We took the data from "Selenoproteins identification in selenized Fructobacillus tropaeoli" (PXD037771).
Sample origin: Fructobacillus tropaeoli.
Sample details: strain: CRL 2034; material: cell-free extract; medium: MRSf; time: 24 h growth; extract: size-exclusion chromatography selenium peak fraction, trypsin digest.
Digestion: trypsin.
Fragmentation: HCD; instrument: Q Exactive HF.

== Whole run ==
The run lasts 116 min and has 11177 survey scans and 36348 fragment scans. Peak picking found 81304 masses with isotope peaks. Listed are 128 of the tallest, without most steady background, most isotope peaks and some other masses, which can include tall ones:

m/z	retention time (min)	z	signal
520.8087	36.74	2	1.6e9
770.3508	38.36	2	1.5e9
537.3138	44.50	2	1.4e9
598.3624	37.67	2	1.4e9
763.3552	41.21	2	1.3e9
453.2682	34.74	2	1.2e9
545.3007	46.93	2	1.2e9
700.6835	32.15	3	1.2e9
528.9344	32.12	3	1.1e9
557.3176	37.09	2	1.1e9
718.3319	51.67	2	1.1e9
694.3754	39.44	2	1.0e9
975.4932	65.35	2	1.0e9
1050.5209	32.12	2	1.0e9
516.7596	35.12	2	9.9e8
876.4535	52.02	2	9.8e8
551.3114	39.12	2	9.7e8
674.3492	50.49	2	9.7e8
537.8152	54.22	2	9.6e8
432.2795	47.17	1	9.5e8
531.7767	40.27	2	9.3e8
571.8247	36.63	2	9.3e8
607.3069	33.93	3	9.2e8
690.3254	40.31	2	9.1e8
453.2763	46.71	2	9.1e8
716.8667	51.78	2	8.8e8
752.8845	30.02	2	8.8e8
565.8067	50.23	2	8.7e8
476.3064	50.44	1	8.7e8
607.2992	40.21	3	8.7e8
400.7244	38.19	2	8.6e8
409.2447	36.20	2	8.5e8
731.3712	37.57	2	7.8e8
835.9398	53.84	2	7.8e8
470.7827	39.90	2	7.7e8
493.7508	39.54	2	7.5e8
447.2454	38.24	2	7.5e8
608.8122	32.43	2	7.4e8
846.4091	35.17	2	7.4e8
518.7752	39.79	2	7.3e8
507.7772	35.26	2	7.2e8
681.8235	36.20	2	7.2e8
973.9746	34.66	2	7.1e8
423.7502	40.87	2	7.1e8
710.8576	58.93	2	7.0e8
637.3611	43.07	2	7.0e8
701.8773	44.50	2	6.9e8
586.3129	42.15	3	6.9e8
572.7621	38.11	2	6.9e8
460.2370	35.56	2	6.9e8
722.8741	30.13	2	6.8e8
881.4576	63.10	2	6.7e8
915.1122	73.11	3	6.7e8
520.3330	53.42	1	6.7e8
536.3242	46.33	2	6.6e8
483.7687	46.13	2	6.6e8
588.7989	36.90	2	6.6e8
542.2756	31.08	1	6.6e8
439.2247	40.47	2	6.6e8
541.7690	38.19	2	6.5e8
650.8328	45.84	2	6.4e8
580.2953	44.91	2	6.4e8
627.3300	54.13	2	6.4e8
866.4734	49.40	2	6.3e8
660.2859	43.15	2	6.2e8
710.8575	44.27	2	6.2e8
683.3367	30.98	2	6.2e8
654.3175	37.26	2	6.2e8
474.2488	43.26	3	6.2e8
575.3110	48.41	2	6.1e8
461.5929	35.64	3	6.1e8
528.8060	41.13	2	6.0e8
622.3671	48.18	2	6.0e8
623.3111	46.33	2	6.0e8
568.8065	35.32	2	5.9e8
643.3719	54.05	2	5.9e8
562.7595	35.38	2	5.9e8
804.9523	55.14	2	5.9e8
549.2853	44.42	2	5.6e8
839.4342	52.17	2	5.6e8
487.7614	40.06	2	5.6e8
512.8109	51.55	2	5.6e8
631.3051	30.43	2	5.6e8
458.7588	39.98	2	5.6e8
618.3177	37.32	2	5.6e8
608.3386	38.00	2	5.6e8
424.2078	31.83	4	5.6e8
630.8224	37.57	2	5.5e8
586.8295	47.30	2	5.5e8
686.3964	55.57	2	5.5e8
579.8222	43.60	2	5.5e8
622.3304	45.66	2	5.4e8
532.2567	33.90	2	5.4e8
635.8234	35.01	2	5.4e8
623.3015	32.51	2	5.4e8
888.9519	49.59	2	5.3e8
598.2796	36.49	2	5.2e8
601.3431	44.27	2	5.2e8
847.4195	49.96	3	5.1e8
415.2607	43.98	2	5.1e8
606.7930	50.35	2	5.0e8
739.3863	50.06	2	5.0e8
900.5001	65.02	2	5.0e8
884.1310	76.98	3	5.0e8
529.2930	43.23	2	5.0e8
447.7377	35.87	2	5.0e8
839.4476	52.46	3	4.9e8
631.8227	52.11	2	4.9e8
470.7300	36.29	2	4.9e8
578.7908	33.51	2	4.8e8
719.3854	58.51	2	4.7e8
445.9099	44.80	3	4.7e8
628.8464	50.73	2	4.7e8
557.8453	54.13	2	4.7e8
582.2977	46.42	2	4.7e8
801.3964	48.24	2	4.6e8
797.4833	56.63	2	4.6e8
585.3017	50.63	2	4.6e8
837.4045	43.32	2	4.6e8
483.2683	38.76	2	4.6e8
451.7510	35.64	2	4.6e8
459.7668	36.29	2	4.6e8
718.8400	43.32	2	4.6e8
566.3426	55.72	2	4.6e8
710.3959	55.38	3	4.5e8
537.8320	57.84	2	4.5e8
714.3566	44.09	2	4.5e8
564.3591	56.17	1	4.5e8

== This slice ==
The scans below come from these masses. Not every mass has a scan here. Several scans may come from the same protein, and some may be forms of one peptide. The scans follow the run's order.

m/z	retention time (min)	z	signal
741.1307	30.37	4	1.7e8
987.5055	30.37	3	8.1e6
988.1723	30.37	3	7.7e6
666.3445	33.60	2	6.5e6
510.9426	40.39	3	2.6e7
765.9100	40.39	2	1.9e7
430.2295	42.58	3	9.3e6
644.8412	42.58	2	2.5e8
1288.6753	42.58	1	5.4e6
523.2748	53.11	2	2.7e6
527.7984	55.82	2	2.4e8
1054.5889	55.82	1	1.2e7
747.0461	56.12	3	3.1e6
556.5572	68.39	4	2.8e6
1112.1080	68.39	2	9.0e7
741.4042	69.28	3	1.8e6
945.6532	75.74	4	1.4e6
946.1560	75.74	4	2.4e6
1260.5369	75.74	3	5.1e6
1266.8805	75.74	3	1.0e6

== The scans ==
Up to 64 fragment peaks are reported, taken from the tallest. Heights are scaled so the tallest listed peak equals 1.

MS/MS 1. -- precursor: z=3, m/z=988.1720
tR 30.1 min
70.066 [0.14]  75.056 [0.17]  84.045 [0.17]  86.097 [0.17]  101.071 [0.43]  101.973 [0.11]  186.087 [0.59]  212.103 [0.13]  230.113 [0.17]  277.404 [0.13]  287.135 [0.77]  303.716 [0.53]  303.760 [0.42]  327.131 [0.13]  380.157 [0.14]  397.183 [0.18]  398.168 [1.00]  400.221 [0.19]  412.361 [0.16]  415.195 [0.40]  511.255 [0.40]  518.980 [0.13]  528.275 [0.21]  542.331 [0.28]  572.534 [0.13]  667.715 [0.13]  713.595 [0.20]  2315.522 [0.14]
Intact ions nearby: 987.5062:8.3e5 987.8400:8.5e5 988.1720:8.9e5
Peptide: QTGQLPNDAQQGQTAGN[+0.9840]GRPQAAKPGQIK via the M+2 peak
Chance of being right: 35%
Next best: QTGQLPN[+0.9840]DAQQGQTAGNGRPQAAKPGQIK via the M+2 peak (10%)
Protein: ATP-binding subunit ClpA (ClpA) (FTRO_0080070, A0A3F3H4L1), if the peptide is right
Explained peaks (first sequence):
* 542.33 = y(5)
* 230.11 = b(2) +QT
* 287.14 = b(3) +G
* 415.20 = b(4) +Q
* 528.28 = b(5) +L
* 212.10 = b(2)-H2O
* 397.18 = b(4)-H2O
* 398.17 = b(4)-NH3
* 511.26 = b(5)-NH3
* 101.07 = a(1)
* 186.09 = int(GQ)
* 327.13 = int(PND)
* 400.22 = int(TGQL)
* 70.07 = Imm-P
* 84.05 = Imm-Q-NH3
* 86.10 = Imm-L/I

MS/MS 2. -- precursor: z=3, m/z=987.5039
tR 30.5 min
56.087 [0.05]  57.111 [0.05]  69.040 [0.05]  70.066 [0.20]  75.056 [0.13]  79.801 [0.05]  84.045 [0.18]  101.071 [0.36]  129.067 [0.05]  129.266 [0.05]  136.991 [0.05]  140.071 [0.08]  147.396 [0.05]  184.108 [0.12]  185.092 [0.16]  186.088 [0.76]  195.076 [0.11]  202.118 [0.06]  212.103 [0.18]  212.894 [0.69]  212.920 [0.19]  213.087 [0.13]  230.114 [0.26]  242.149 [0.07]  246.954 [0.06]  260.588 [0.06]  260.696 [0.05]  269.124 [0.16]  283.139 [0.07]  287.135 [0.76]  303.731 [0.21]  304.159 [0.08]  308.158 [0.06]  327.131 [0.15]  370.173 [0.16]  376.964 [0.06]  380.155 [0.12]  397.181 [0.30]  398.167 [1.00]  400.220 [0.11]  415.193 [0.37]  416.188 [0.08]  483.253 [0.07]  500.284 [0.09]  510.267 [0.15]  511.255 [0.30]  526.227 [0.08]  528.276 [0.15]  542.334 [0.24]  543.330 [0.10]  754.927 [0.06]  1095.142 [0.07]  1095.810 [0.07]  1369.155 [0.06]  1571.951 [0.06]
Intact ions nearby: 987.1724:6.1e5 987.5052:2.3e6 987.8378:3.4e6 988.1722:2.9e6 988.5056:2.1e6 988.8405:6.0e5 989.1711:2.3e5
Peptide: QTGQLPNDAQQGQTAGN[+0.9840]GRPQAAKPGQIK
Chance of being right: 30%
Next best: QTGQLPN[+0.9840]DAQQGQTAGNGRPQAAKPGQIK (10%)
Protein: ATP-binding subunit ClpA (ClpA) (FTRO_0080070, A0A3F3H4L1), if the peptide is right
Explained peaks (first sequence):
* 542.33 = y(5)
* 230.11 = b(2) +QT
* 287.14 = b(3) +G
* 415.19 = b(4) +Q
* 528.28 = b(5) +L
* 212.10 = b(2)-H2O
* 213.09 = b(2)-NH3
* 269.12 = b(3)-H2O
* 397.18 = b(4)-H2O
* 398.17 = b(4)-NH3
* 510.27 = b(5)-H2O
* 511.26 = b(5)-NH3
* 101.07 = a(1)
* 202.12 = a(2)
* 500.28 = a(5)
* 129.07 = int(AG)
* 186.09 = int(GQ)
* 242.15 = int(QL)
* 283.14 = int(PGQ)
* 327.13 = int(PND)
* 400.22 = int(TGQL)
* 526.23 = int(PNDAQ)
* 70.07 = Imm-P
* 84.05 = Imm-Q-NH3

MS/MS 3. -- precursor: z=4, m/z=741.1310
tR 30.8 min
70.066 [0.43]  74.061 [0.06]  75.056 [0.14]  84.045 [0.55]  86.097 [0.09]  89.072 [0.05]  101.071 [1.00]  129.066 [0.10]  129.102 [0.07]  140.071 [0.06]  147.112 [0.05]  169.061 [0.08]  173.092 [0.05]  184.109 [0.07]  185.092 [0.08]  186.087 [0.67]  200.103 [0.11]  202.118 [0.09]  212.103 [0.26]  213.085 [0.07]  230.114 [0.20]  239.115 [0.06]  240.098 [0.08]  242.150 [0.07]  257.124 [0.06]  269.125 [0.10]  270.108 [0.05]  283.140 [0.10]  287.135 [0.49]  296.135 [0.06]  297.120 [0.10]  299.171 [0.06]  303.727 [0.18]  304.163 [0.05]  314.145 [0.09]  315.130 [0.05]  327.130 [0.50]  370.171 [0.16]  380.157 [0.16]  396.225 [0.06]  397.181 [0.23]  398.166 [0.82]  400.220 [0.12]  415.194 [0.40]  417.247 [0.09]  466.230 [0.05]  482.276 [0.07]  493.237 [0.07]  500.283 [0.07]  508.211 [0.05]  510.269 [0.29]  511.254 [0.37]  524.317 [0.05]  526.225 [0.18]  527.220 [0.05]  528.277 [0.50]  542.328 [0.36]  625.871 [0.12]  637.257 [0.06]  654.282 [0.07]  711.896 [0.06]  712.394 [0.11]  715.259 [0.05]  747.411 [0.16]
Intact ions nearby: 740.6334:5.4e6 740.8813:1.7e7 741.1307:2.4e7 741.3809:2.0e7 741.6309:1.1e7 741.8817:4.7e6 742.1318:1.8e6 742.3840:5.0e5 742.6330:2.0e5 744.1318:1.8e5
Peptide: QTGQLPNDAQQGQTAGN[+0.9840]GRPQAAKPGQIK via the M+1 peak
Chance of being right: 90%
Next best: n/a
Protein: ATP-binding subunit ClpA (ClpA) (FTRO_0080070, A0A3F3H4L1)
Explained peaks:
* 147.11 = y(1) +K
* 74.06 = y(1)^2+
* 542.33 = y(5)
* 625.87 = y(12)^2+
* 711.90 = y(14)^2+ +GN[+0.9840]
* 747.41 = y(15)^2+ +A
* 230.11 = b(2) +QT
* 287.14 = b(3) +G
* 415.19 = b(4) +Q
* 528.28 = b(5) +L
* 129.10 = y(1)-H2O
* 212.10 = b(2)-H2O
* 213.09 = b(2)-NH3
* 269.13 = b(3)-H2O
* 270.11 = b(3)-NH3
* 397.18 = b(4)-H2O
* 398.17 = b(4)-NH3
* 510.27 = b(5)-H2O
* 511.25 = b(5)-NH3
* 101.07 = a(1)
* 202.12 = a(2)
* 500.28 = a(5)
* 129.07 = int(AG)
* 173.09 = int(TA)
* 186.09 = int(GQ)
* 200.10 = int(AQ)
* 242.15 = int(QL)
* 257.12 = int(QQ)
* 283.14 = int(PGQ)
* 299.17 = int(GQL)
* 314.15 = int(QQG)
* 315.13 = int(DAQ)
* 327.13 = int(PND)
* 396.23 = int(GQLP)
* 400.22 = int(TGQL)
* 526.23 = int(PNDAQ)
* 654.28 = int(PNDAQQ)
* 70.07 = Imm-P
* 84.05 = Imm-Q-NH3
* 86.10 = Imm-L/I
* 712.39 = y(14)^2+ M+1

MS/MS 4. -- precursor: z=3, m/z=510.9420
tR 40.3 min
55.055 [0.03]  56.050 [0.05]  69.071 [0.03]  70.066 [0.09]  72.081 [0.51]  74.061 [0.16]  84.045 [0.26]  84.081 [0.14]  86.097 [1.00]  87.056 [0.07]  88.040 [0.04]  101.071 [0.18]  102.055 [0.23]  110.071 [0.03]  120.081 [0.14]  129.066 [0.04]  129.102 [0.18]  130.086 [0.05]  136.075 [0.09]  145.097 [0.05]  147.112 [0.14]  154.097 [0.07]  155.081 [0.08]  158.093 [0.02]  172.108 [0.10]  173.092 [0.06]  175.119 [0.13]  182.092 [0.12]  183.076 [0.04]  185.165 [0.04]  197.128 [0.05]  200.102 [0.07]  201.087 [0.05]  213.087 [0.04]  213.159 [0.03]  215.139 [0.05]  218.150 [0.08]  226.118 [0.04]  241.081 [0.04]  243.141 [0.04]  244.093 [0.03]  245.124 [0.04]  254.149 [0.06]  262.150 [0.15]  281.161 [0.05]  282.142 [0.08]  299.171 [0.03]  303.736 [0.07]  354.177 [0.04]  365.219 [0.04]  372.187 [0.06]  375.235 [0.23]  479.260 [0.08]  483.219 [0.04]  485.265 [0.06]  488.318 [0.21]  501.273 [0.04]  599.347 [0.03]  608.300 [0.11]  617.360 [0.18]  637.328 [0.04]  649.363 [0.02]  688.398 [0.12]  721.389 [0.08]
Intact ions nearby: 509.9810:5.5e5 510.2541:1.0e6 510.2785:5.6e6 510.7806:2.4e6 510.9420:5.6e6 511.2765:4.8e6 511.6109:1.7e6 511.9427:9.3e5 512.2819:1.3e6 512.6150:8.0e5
Peptide: NKEIQETAEILSR
Chance of being right: 99%
Next best: n/a
Protein: ATP-binding subunit ClpA (ClpA) (FTRO_0080070, A0A3F3H4L1)
Explained peaks:
* 175.12 = y(1) +R
* 262.15 = y(2) +S
* 375.24 = y(3) +L
* 488.32 = y(4) +I
* 617.36 = y(5) +E
* 688.40 = y(6) +A
* 243.14 = b(2) +NK
* 372.19 = b(3) +E
* 485.27 = b(4) +I
* 158.09 = y(1)-NH3
* 245.12 = y(2)-NH3
* 599.35 = y(5)-H2O
* 226.12 = b(2)-NH3
* 354.18 = b(3)-H2O
* 87.06 = a(1)
* 74.06 = Imm-T
* 84.05 = Imm-E-H2O
* 84.08 = Imm-K-NH3
* 86.10 = Imm-L/I
* 101.07 = Imm-Q
* 102.06 = Imm-E

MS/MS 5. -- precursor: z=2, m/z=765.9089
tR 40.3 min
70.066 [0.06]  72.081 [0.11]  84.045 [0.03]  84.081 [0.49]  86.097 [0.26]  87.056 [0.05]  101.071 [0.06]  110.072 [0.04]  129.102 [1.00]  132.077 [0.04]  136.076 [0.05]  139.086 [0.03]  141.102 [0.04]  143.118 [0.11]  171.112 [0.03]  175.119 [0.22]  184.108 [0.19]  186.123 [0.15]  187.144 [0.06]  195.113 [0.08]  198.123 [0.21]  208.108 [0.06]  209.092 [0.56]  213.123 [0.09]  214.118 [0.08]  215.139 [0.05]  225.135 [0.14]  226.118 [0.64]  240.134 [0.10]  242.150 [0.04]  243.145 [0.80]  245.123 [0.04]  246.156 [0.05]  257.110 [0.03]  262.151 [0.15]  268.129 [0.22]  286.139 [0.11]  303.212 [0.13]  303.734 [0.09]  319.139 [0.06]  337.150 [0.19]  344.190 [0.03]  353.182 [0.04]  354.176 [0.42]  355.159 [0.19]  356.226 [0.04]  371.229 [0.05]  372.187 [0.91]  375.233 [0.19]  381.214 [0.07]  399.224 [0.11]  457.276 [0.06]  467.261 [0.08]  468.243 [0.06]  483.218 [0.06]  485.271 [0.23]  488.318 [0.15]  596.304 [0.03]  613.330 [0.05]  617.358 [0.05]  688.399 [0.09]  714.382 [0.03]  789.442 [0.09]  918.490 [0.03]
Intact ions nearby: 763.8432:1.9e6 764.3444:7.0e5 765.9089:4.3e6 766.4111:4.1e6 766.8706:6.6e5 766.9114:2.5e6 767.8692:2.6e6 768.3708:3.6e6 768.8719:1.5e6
The same neutral mass as scan 4, in a different charge state and at about the same time. The peaks in common include scan 4's b(3), b(4), y(1), y(2), y(3), y(4), y(5) and y(6).
Peptide: NKEIQETAEILSR
Chance of being right: 99%
Next best: n/a
Protein: ATP-binding subunit ClpA (ClpA) (FTRO_0080070, A0A3F3H4L1)
Explained peaks:
* 175.12 = y(1) +R
* 262.15 = y(2) +S
* 375.23 = y(3) +L
* 488.32 = y(4) +I
* 617.36 = y(5) +E
* 688.40 = y(6) +A
* 789.44 = y(7) +T
* 918.49 = y(8) +E
* 243.15 = b(2) +NK
* 372.19 = b(3) +E
* 485.27 = b(4) +I
* 613.33 = b(5) +Q
* 245.12 = y(2)-NH3
* 225.14 = b(2)-H2O
* 226.12 = b(2)-NH3
* 354.18 = b(3)-H2O
* 355.16 = b(3)-NH3
* 467.26 = b(4)-H2O
* 468.24 = b(4)-NH3
* 596.30 = b(5)-NH3
* 87.06 = a(1)
* 344.19 = a(3)
* 457.28 = a(4)
* 242.15 = int(IQ)
* 371.23 = int(KEI)
* 84.05 = Imm-E-H2O
* 84.08 = Imm-K-NH3
* 86.10 = Imm-L/I
* 101.07 = Imm-Q

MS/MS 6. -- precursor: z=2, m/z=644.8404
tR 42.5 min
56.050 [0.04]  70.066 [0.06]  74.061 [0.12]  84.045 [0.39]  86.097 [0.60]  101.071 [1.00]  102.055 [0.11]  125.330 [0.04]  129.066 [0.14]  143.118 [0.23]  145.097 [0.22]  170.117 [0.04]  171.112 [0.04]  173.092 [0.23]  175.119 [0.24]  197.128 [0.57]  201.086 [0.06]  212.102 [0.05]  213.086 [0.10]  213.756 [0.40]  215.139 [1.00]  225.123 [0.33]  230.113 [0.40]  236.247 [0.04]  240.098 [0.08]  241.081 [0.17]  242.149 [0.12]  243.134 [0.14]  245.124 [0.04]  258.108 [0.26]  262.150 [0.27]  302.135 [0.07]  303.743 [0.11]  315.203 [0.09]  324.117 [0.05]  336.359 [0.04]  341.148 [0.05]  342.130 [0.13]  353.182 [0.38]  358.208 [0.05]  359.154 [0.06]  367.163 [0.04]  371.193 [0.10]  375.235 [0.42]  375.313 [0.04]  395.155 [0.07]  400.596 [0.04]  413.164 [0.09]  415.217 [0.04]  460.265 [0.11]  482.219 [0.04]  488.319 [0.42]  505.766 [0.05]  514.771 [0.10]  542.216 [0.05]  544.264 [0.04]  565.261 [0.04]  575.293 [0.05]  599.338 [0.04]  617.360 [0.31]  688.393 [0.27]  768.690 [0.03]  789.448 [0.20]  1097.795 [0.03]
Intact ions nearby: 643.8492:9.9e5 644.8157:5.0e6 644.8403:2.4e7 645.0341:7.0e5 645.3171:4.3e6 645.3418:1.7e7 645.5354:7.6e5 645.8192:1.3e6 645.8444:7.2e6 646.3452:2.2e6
Relative to scan 5, the neutral mass is about 242.14 Da lighter. Shared peaks include that scan's y(1), y(2), y(3), y(4), y(5), y(6) and y(7). Moved by the same mass: scan 5's b(4) to 243.13 (b(2) here), b(5) to 371.19 (b(3) here).
Peptide: EIQETAEILSR
Chance of being right: 99%
Next best: n/a
Protein: ATP-binding subunit ClpA (ClpA) (FTRO_0080070, A0A3F3H4L1)
Explained peaks:
* 175.12 = y(1) +R
* 262.15 = y(2) +S
* 375.24 = y(3) +L
* 488.32 = y(4) +I
* 617.36 = y(5) +E
* 688.39 = y(6) +A
* 789.45 = y(7) +T
* 243.13 = b(2) +EI
* 371.19 = b(3) +Q
* 245.12 = y(2)-NH3
* 358.21 = y(3)-NH3
* 514.77 = y(9)-H2O^2+
* 225.12 = b(2)-H2O
* 353.18 = b(3)-H2O
* 482.22 = b(4)-H2O
* 102.06 = a(1)
* 215.14 = a(2)
* 145.10 = int(TA-CO)
* 173.09 = int(TA)
* 201.09 = int(AE)
* 230.11 = int(QE-CO)
* 240.10 = int(QE-H2O)
* 242.15 = int(IQ)
* 258.11 = int(QE)
* 302.14 = int(ETA)
* 341.15 = int(QET-H2O)
* 359.15 = int(QET)
* 415.22 = int(TAEI)
* 74.06 = Imm-T
* 84.05 = Imm-E-H2O
* 86.10 = Imm-L/I
* 101.07 = Imm-Q

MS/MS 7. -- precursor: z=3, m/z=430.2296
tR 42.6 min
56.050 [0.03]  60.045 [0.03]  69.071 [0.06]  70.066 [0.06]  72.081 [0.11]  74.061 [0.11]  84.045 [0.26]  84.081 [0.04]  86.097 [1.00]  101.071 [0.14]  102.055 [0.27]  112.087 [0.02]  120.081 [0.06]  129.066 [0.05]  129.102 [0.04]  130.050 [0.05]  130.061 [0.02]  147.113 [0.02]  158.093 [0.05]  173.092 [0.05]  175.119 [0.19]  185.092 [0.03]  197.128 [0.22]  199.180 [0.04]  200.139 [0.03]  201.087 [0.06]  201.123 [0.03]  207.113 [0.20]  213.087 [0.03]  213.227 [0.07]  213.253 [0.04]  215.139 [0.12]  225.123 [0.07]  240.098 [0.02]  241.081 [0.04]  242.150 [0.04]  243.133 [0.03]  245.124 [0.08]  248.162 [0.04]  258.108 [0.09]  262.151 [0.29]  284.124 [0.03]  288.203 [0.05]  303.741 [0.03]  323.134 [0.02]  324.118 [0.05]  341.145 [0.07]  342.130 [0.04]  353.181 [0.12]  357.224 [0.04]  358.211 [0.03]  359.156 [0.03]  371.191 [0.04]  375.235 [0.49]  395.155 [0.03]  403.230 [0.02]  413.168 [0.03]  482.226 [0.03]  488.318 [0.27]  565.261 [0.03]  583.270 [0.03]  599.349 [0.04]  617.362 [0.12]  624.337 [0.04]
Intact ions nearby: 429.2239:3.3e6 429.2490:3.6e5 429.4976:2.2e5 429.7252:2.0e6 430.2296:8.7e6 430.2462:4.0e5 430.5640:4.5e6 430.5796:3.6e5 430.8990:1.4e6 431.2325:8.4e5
Same neutral mass as scan 6, in a different charge state and at about the same time. Shared peaks include scan 6's b(2), b(3), y(1), y(2), y(3), y(4) and y(5).
Peptide: EIQETAEILSR
Chance of being right: 99%
Next best: n/a
Protein: ATP-binding subunit ClpA (ClpA) (FTRO_0080070, A0A3F3H4L1)
Explained peaks:
* 175.12 = y(1) +R
* 262.15 = y(2) +S
* 375.24 = y(3) +L
* 488.32 = y(4) +I
* 617.36 = y(5) +E
* 243.13 = b(2) +EI
* 371.19 = b(3) +Q
* 158.09 = y(1)-NH3
* 245.12 = y(2)-NH3
* 357.22 = y(3)-H2O
* 358.21 = y(3)-NH3
* 599.35 = y(5)-H2O
* 225.12 = b(2)-H2O
* 353.18 = b(3)-H2O
* 482.23 = b(4)-H2O
* 583.27 = b(5)-H2O
* 102.06 = a(1)
* 215.14 = a(2)
* 173.09 = int(TA)
* 201.09 = int(AE)
* 201.12 = int(LS)
* 240.10 = int(QE-H2O)
* 242.15 = int(IQ)
* 258.11 = int(QE)
* 341.15 = int(QET-H2O)
* 359.16 = int(QET)
* 60.05 = Imm-S
* 74.06 = Imm-T
* 84.05 = Imm-E-H2O
* 86.10 = Imm-L/I
* 101.07 = Imm-Q
* 112.09 = Imm-R-NH3

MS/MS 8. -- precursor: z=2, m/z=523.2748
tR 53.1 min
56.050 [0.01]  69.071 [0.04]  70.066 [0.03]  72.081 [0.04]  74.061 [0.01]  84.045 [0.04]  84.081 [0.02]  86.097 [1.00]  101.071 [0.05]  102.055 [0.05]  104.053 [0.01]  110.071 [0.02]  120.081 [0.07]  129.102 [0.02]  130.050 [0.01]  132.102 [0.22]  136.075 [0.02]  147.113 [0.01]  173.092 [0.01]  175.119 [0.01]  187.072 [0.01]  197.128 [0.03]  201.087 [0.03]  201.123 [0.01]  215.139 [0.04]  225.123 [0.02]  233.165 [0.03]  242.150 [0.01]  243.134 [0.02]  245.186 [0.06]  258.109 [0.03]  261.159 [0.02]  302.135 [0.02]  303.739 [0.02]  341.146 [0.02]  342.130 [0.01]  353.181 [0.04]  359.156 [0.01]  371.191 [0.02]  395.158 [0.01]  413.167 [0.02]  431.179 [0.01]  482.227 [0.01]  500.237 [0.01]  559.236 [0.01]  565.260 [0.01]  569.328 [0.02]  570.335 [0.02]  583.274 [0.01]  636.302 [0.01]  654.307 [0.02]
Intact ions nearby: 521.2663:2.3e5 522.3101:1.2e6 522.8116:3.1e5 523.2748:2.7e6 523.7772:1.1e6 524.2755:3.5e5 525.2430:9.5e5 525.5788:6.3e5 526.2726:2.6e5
Compared with scan 6, this peptide measures about 243.13 Da lighter. The peaks in common include scan 6's b(2) and b(3). Moved by the same mass: scan 6's y(3) to 132.10 (y(1) here), y(4) to 245.19 (y(2) here).
Peptide: EIQETAEIL
Chance of being right: 99%
Next best: n/a
Protein: ATP-binding subunit ClpA (ClpA) (FTRO_0080070, A0A3F3H4L1)
Explained peaks:
* 132.10 = y(1) +L
* 245.19 = y(2) +I
* 243.13 = b(2) +EI
* 371.19 = b(3) +Q
* 500.24 = b(4) +E
* 225.12 = b(2)-H2O
* 353.18 = b(3)-H2O
* 482.23 = b(4)-H2O
* 583.27 = b(5)-H2O
* 654.31 = b(6)-H2O
* 102.06 = a(1)
* 215.14 = a(2)
* 173.09 = int(TA)
* 201.09 = int(AE)
* 242.15 = int(IQ)
* 258.11 = int(QE)
* 302.14 = int(ETA)
* 341.15 = int(QET-H2O)
* 359.16 = int(QET)
* 431.18 = int(ETAE)
* 74.06 = Imm-T
* 84.05 = Imm-E-H2O
* 86.10 = Imm-L/I
* 101.07 = Imm-Q

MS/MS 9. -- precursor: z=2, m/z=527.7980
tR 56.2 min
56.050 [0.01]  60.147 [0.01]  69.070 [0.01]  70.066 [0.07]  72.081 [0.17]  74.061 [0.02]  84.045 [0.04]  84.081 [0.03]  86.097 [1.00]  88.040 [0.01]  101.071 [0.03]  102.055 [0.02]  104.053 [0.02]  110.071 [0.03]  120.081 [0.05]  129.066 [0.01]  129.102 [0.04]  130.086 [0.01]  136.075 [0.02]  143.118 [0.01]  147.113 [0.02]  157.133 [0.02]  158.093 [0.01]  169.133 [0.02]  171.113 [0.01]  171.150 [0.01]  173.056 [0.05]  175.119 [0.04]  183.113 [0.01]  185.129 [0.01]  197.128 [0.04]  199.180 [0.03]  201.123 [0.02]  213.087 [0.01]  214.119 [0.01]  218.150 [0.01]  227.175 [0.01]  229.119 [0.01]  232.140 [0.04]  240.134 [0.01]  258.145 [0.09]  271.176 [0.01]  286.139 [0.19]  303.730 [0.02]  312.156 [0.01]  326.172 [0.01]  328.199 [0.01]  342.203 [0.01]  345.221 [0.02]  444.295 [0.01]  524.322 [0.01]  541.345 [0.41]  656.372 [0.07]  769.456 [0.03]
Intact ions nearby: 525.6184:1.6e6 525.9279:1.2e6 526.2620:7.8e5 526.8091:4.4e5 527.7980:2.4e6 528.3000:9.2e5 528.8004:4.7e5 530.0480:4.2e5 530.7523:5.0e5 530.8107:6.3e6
Peptide: DGLLDPVIGR
Chance of being right: 99%
Next best: n/a
Protein: ATP-binding subunit ClpA (ClpA) (FTRO_0080070, A0A3F3H4L1)
Explained peaks:
* 175.12 = y(1) +R
* 232.14 = y(2) +G
* 345.22 = y(3) +I
* 444.30 = y(4) +V
* 541.35 = y(5) +P
* 271.18 = y(5)^2+
* 656.37 = y(6) +D
* 769.46 = y(7) +L
* 173.06 = b(2) +DG
* 286.14 = b(3) +L
* 158.09 = y(1)-NH3
* 328.20 = y(3)-NH3
* 524.32 = y(5)-NH3
* 88.04 = a(1)
* 258.15 = a(3)
* 143.12 = int(GL-CO)
* 169.13 = int(PV-CO)
* 171.11 = int(GL)
* 197.13 = int(PV)
* 199.18 = int(LL-CO)
* 201.12 = int(LD-CO)
* 213.09 = int(DP)
* 227.18 = int(LL)
* 229.12 = int(LD)
* 312.16 = int(DPV)
* 326.17 = int(LDP)
* 342.20 = int(LLD)
* 70.07 = Imm-P
* 72.08 = Imm-V
* 86.10 = Imm-L/I

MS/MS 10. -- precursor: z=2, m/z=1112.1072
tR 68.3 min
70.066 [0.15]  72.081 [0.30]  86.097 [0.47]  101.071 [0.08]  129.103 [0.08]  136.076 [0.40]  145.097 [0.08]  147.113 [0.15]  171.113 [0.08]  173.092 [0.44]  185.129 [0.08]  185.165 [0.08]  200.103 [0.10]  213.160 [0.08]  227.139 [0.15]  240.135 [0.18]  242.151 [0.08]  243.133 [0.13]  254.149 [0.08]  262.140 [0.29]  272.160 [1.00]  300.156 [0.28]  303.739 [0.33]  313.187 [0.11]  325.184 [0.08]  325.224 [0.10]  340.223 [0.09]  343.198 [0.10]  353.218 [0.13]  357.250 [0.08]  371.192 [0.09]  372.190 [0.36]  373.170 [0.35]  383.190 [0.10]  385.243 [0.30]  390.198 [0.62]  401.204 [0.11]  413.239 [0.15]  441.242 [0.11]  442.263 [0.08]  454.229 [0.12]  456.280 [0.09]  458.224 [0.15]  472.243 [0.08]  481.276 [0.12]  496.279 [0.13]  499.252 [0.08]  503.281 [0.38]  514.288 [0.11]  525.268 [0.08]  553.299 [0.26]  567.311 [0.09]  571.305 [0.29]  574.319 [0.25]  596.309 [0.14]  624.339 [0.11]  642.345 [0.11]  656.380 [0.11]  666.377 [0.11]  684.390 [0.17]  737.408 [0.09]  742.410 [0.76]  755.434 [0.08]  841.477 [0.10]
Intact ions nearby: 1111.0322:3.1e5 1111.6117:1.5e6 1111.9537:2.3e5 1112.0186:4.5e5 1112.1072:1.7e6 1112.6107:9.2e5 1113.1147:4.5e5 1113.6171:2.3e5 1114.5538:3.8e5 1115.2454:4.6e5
Peptide: TAVIEGLAQAIAAGDVPAAIQDK via the M+1 peak
Chance of being right: 99%
Next best: n/a
Protein: ATP-binding subunit ClpA (ClpA) (FTRO_0080070, A0A3F3H4L1)
Explained peaks:
* 147.11 = y(1) +K
* 262.14 = y(2) +D
* 390.20 = y(3) +Q
* 503.28 = y(4) +I
* 574.32 = y(5) +A
* 742.41 = y(7) +PA
* 841.48 = y(8) +V
* 173.09 = b(2) +TA
* 272.16 = b(3) +V
* 385.24 = b(4) +I
* 514.29 = b(5) +E
* 571.31 = b(6) +G
* 684.39 = b(7) +L
* 755.43 = b(8) +A
* 129.10 = y(1)-H2O
* 372.19 = y(3)-H2O
* 373.17 = y(3)-NH3
* 254.15 = b(3)-H2O
* 496.28 = b(5)-H2O
* 553.30 = b(6)-H2O
* 666.38 = b(7)-H2O
* 145.10 = a(2)
* 357.25 = a(4)
* 171.11 = int(AV)
* 185.13 = int(LA)
* 185.17 = int(VI-CO)
* 200.10 = int(AQ)
* 213.16 = int(VI)
* 240.14 = int(PAA)
* 242.15 = int(IQ)
* 243.13 = int(IE)
* 300.16 = int(IEG)
* 313.19 = int(LAQ)
* 353.22 = int(PAAI)
* 371.19 = int(EGLA)
* 383.19 = int(DVPA)
* 413.24 = int(AVIE)
* 481.28 = int(PAAIQ)
* 70.07 = Imm-P
* 72.08 = Imm-V
* 86.10 = Imm-L/I
* 101.07 = Imm-Q

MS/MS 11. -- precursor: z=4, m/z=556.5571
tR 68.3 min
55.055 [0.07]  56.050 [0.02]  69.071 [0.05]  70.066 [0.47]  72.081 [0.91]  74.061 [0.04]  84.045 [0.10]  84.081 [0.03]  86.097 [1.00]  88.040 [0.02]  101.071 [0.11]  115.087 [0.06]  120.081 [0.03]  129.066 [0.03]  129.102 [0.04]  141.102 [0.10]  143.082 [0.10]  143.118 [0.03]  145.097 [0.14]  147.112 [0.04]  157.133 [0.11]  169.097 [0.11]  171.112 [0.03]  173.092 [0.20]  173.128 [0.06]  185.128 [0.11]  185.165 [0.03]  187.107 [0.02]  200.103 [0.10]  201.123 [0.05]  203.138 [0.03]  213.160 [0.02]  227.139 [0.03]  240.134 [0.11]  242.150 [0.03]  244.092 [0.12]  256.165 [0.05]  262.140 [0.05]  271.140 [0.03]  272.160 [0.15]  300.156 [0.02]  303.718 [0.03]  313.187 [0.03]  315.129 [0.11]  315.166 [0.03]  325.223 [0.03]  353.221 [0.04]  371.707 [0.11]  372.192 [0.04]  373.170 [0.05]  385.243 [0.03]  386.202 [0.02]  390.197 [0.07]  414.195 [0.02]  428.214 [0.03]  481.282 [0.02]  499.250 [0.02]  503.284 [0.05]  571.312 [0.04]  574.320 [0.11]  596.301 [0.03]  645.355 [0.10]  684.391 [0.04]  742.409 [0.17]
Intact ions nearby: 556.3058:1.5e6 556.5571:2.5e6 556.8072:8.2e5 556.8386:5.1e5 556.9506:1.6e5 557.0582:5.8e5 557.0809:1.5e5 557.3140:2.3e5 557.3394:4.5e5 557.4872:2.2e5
Peptide: TAVIEGLAQAIAAGDVPAAIQDK via the M+1 peak
Chance of being right: 99%
Next best: n/a
Protein: ATP-binding subunit ClpA (ClpA) (FTRO_0080070, A0A3F3H4L1)
Explained peaks:
* 147.11 = y(1) +K
* 74.06 = y(1)^2+
* 262.14 = y(2) +D
* 390.20 = y(3) +Q
* 503.28 = y(4) +I
* 574.32 = y(5) +A
* 645.36 = y(6) +A
* 742.41 = y(7) +P
* 371.71 = y(7)^2+
* 173.09 = b(2) +TA
* 272.16 = b(3) +V
* 385.24 = b(4) +I
* 571.31 = b(6) +EG
* 684.39 = b(7) +L
* 129.10 = y(1)-H2O
* 372.19 = y(3)-H2O
* 373.17 = y(3)-NH3
* 145.10 = a(2)
* 115.09 = int(AA-CO)
* 129.07 = int(AG)
* 141.10 = int(PA-CO)
* 143.08 = int(AA)
* 143.12 = int(AV-CO)
* 157.13 = int(LA-CO)
* 169.10 = int(PA)
* 171.11 = int(AV)
* 185.13 = int(LA)
* 185.17 = int(VI-CO)
* 200.10 = int(AQ)
* 213.16 = int(VI)
* 240.13 = int(PAA)
* 242.15 = int(IQ)
* 244.09 = int(QD)
* 256.17 = int(AIA)
* 271.14 = int(AQA)
* 300.16 = int(IEG)
* 313.19 = int(LAQ)
* 315.13 = int(AAGD)
* 428.21 = int(AIQD)
* 596.30 = int(PAAIQD)
* 70.07 = Imm-P
* 72.08 = Imm-V
* 84.05 = Imm-E-H2O
* 84.08 = Imm-K-NH3
* 86.10 = Imm-L/I
* 88.04 = Imm-D
* 101.07 = Imm-Q

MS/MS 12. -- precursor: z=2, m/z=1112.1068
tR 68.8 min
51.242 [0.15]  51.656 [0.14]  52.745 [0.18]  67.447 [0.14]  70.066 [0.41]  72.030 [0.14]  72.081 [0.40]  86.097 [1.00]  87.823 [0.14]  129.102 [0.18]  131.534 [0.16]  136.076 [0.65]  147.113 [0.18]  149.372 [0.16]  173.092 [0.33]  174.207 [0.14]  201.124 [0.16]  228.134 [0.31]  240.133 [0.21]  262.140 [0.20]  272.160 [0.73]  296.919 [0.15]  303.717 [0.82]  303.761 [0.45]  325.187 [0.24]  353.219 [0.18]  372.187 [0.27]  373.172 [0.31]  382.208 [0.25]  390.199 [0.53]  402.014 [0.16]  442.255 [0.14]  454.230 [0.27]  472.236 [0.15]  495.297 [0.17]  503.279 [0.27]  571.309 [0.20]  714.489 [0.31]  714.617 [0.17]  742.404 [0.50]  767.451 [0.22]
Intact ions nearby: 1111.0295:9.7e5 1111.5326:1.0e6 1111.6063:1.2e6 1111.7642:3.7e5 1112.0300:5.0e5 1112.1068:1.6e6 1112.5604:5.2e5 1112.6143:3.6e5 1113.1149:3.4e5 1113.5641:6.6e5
Peptide: TAVIEGLAQAIAAGDVPAAIQDK via the M+1 peak
Chance of being right: 90%
Next best: n/a
Protein: ATP-binding subunit ClpA (ClpA) (FTRO_0080070, A0A3F3H4L1)
Explained peaks:
* 147.11 = y(1) +K
* 262.14 = y(2) +D
* 390.20 = y(3) +Q
* 503.28 = y(4) +I
* 742.40 = y(7) +PAA
* 173.09 = b(2) +TA
* 272.16 = b(3) +V
* 571.31 = b(6) +IEG
* 129.10 = y(1)-H2O
* 372.19 = y(3)-H2O
* 373.17 = y(3)-NH3
* 240.13 = int(PAA)
* 353.22 = int(PAAI)
* 70.07 = Imm-P
* 72.08 = Imm-V
* 86.10 = Imm-L/I

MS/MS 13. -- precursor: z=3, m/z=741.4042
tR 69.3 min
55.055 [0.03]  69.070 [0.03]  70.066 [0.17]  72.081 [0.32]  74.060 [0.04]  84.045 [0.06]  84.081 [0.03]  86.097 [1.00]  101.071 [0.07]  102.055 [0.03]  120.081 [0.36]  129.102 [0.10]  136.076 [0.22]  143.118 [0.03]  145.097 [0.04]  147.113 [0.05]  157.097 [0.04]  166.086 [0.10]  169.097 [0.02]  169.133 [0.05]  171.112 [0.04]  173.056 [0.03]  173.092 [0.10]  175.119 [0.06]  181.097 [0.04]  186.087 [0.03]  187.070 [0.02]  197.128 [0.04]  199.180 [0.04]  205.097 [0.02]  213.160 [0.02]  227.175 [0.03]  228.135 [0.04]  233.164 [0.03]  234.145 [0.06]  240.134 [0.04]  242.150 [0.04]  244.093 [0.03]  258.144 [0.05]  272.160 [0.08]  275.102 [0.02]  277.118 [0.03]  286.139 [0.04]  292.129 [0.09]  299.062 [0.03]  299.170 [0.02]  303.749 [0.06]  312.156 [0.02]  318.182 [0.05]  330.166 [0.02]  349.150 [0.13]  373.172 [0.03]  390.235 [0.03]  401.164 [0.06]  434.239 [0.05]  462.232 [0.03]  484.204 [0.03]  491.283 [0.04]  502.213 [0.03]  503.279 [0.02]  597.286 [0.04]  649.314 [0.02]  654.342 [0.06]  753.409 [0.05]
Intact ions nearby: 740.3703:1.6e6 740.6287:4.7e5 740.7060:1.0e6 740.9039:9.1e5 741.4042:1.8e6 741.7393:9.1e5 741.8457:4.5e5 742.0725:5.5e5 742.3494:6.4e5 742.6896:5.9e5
Peptide: TAVIEGLAQAIAAGDVPAAIQDK
Chance of being right: 60%
Next best: n/a
Protein: ATP-binding subunit ClpA (ClpA) (FTRO_0080070, A0A3F3H4L1), if the peptide is right
Explained peaks:
* 147.11 = y(1) +K
* 74.06 = y(1)^2+
* 503.28 = y(4) +IQD
* 173.09 = b(2) +TA
* 272.16 = b(3) +V
* 129.10 = y(1)-H2O
* 373.17 = y(3)-NH3
* 145.10 = a(2)
* 240.13 = int(PAA)
* 242.15 = int(GLA)
* 244.09 = int(AGD)
* 312.16 = int(DVP)
* 70.07 = Imm-P
* 72.08 = Imm-V
* 84.05 = Imm-E-H2O
* 84.08 = Imm-K-NH3
* 86.10 = Imm-L/I
* 101.07 = Imm-Q
* 102.06 = Imm-E

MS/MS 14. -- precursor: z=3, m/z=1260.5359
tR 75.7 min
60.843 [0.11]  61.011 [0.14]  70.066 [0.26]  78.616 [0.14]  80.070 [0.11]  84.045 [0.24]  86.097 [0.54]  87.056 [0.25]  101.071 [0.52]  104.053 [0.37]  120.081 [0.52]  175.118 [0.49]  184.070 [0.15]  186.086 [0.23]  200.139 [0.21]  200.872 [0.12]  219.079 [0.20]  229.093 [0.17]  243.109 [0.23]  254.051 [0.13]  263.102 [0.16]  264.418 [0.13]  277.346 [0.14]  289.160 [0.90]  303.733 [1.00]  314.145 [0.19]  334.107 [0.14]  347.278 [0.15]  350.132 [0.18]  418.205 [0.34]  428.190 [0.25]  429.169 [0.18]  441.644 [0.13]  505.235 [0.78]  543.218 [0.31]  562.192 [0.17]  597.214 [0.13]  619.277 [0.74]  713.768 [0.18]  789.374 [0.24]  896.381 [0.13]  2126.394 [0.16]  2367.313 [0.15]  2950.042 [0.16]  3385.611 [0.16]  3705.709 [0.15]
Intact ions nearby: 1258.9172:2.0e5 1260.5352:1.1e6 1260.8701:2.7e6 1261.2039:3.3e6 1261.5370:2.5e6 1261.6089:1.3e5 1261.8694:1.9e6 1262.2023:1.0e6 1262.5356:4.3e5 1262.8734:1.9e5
Peptide: ANQNDAFNNGFNSDMNNIFDSMMGNLNGLNSENR
Chance of being right: 90%
Next best: n/a
Protein: ATP-binding subunit ClpA (ClpA) (FTRO_0080070, A0A3F3H4L1)
Explained peaks:
* 175.12 = y(1) +R
* 289.16 = y(2) +N
* 418.21 = y(3) +E
* 505.24 = y(4) +S
* 619.28 = y(5) +N
* 789.37 = y(7) +GL
* 186.09 = b(2) +AN
* 314.15 = b(3) +Q
* 428.19 = b(4) +N
* 543.22 = b(5) +D
* 219.08 = int(SM)
* 229.09 = int(NN)
* 243.11 = int(NQ)
* 263.10 = int(FD)
* 334.11 = int(SDM)
* 350.13 = int(FDS)
* 429.17 = int(QNDA)
* 84.05 = Imm-E-H2O
* 86.10 = Imm-L/I
* 87.06 = Imm-N
* 101.07 = Imm-Q
* 104.05 = Imm-M
* 120.08 = Imm-F

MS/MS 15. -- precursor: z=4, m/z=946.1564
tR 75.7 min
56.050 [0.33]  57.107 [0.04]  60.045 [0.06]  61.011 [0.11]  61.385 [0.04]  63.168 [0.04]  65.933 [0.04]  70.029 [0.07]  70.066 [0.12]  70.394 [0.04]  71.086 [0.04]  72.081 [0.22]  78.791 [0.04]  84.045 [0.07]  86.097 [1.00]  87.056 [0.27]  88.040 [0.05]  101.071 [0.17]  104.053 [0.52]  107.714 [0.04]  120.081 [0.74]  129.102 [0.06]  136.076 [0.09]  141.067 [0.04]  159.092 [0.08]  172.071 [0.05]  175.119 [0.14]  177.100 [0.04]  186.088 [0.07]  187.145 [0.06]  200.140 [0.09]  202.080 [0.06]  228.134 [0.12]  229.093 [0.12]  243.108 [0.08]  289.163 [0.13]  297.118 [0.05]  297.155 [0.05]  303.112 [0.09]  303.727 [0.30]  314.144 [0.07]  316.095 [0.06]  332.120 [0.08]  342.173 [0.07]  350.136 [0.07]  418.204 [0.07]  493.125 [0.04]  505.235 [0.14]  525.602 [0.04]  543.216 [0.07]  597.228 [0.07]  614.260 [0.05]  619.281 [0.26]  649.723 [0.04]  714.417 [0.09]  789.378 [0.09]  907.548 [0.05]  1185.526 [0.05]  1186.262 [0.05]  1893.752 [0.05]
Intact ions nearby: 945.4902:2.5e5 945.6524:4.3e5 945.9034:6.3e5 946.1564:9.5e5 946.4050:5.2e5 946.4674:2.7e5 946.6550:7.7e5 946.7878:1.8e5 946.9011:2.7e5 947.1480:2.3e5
Peptide: ANQNDAFNNGFNSDMNNIFDSMMGNLNGLNSENR via the M+2 peak
Chance of being right: 70%
Next best: ANQNDAFNN[+0.9840]GFNSDMNNIFDSMMGNLNGLNSENR via the M+1 peak (5%); ANQNDAFNNGFNSDMNNIFDSMMGNLN[+0.9840]GLNSENR via the M+1 peak (5%)
Protein: ATP-binding subunit ClpA (ClpA) (FTRO_0080070, A0A3F3H4L1)
Explained peaks (first sequence):
* 175.12 = y(1) +R
* 289.16 = y(2) +N
* 418.20 = y(3) +E
* 505.24 = y(4) +S
* 619.28 = y(5) +N
* 789.38 = y(7) +GL
* 186.09 = b(2) +AN
* 314.14 = b(3) +Q
* 543.22 = b(5) +ND
* 614.26 = b(6) +A
* 297.12 = b(3)-NH3
* 597.23 = b(6)-NH3
* 172.07 = int(NG)
* 200.14 = int(NI-CO)
* 228.13 = int(NI)
* 229.09 = int(NN)
* 243.11 = int(NQ)
* 303.11 = int(MGN)
* 350.14 = int(FDS)
* 60.05 = Imm-S
* 84.05 = Imm-E-H2O
* 86.10 = Imm-L/I
* 87.06 = Imm-N
* 88.04 = Imm-D
* 101.07 = Imm-Q
* 104.05 = Imm-M
* 120.08 = Imm-F

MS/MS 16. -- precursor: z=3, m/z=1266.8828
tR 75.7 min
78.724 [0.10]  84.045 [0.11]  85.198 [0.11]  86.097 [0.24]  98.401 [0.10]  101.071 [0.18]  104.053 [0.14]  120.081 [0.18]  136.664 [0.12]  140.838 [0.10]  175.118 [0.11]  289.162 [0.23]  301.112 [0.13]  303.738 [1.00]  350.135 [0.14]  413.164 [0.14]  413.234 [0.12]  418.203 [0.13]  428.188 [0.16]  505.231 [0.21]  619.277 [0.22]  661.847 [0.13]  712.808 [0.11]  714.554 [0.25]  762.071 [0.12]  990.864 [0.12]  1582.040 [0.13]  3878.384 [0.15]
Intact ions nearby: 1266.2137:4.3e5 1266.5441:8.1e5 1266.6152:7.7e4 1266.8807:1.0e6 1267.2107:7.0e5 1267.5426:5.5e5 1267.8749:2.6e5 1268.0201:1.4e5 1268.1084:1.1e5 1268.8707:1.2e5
Peptide: ANQNDAFNNGFNSDMNNIFDSMM[+15.9949]GNLNGLNSENR via the M+3 peak
Chance of being right: 20%
Next best: ANQNDAFNNGFNSDMNNIFDSM[+15.9949]MGNLNGLNSENR via the M+3 peak (20%); ANQNDAFNNGFNSDM[+15.9949]NNIFDSMMGNLNGLNSENR via the M+3 peak (10%)
Protein: ATP-binding subunit ClpA (ClpA) (FTRO_0080070, A0A3F3H4L1), if the peptide is right
Explained peaks (first sequence):
* 175.12 = y(1) +R
* 289.16 = y(2) +N
* 418.20 = y(3) +E
* 505.23 = y(4) +S
* 619.28 = y(5) +N
* 428.19 = b(4)
* 301.11 = int(NDA)
* 350.14 = int(FDS)
* 84.05 = Imm-E-H2O
* 86.10 = Imm-L/I
* 101.07 = Imm-Q
* 104.05 = Imm-M
* 120.08 = Imm-F

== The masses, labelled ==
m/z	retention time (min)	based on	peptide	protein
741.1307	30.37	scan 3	QTGQLPNDAQQGQTAGN[+0.9840]GRPQAAKPGQIK via the M+1 peak	ATP-binding subunit ClpA (ClpA) (A0A3F3H4L1)
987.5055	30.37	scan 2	QTGQLPNDAQQGQTAGN[+0.9840]GRPQAAKPGQIK (only a guess)	ATP-binding subunit ClpA (ClpA) (A0A3F3H4L1), if the peptide is right
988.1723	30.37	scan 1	QTGQLPNDAQQGQTAGN[+0.9840]GRPQAAKPGQIK via the M+2 peak (only a guess)	ATP-binding subunit ClpA (ClpA) (A0A3F3H4L1), if the peptide is right
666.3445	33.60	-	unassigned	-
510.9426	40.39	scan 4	NKEIQETAEILSR	ATP-binding subunit ClpA (ClpA) (A0A3F3H4L1)
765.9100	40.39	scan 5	NKEIQETAEILSR	ATP-binding subunit ClpA (ClpA) (A0A3F3H4L1)
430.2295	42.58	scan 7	EIQETAEILSR	ATP-binding subunit ClpA (ClpA) (A0A3F3H4L1)
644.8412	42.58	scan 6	EIQETAEILSR	ATP-binding subunit ClpA (ClpA) (A0A3F3H4L1)
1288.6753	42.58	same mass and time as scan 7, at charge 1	EIQETAEILSR	ATP-binding subunit ClpA (ClpA) (A0A3F3H4L1)
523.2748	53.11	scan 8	EIQETAEIL	ATP-binding subunit ClpA (ClpA) (A0A3F3H4L1)
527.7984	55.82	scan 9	DGLLDPVIGR	ATP-binding subunit ClpA (ClpA) (A0A3F3H4L1)
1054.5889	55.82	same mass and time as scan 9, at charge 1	DGLLDPVIGR	ATP-binding subunit ClpA (ClpA) (A0A3F3H4L1)
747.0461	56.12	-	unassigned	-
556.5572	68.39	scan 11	TAVIEGLAQAIAAGDVPAAIQDK via the M+1 peak	ATP-binding subunit ClpA (ClpA) (A0A3F3H4L1)
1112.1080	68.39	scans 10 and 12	TAVIEGLAQAIAAGDVPAAIQDK via the M+1 peak	ATP-binding subunit ClpA (ClpA) (A0A3F3H4L1)
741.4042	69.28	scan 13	TAVIEGLAQAIAAGDVPAAIQDK (uncertain)	ATP-binding subunit ClpA (ClpA) (A0A3F3H4L1), if the peptide is right
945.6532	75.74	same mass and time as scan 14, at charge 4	ANQNDAFNNGFNSDMNNIFDSMMGNLNGLNSENR	ATP-binding subunit ClpA (ClpA) (A0A3F3H4L1)
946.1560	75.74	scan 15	ANQNDAFNNGFNSDMNNIFDSMMGNLNGLNSENR via the M+2 peak (uncertain)	ATP-binding subunit ClpA (ClpA) (A0A3F3H4L1)
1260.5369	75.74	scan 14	ANQNDAFNNGFNSDMNNIFDSMMGNLNGLNSENR	ATP-binding subunit ClpA (ClpA) (A0A3F3H4L1)
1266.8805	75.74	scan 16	ANQNDAFNNGFNSDMNNIFDSMM[+15.9949]GNLNGLNSENR via the M+3 peak (only a guess)	ATP-binding subunit ClpA (ClpA) (A0A3F3H4L1), if the peptide is right

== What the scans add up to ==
- Scans 3, 4, 5, 6, 7, 8, 9, 10, 11, 12, 14 and 15: 7 peptides of ATP-binding subunit ClpA (ClpA) (FTRO_0080070, A0A3F3H4L1). These scans cover residues 2-35, 54-82, 100-122 and 139-161 of its 720 residues. Scans 1, 2, 13 and 16 may belong here too.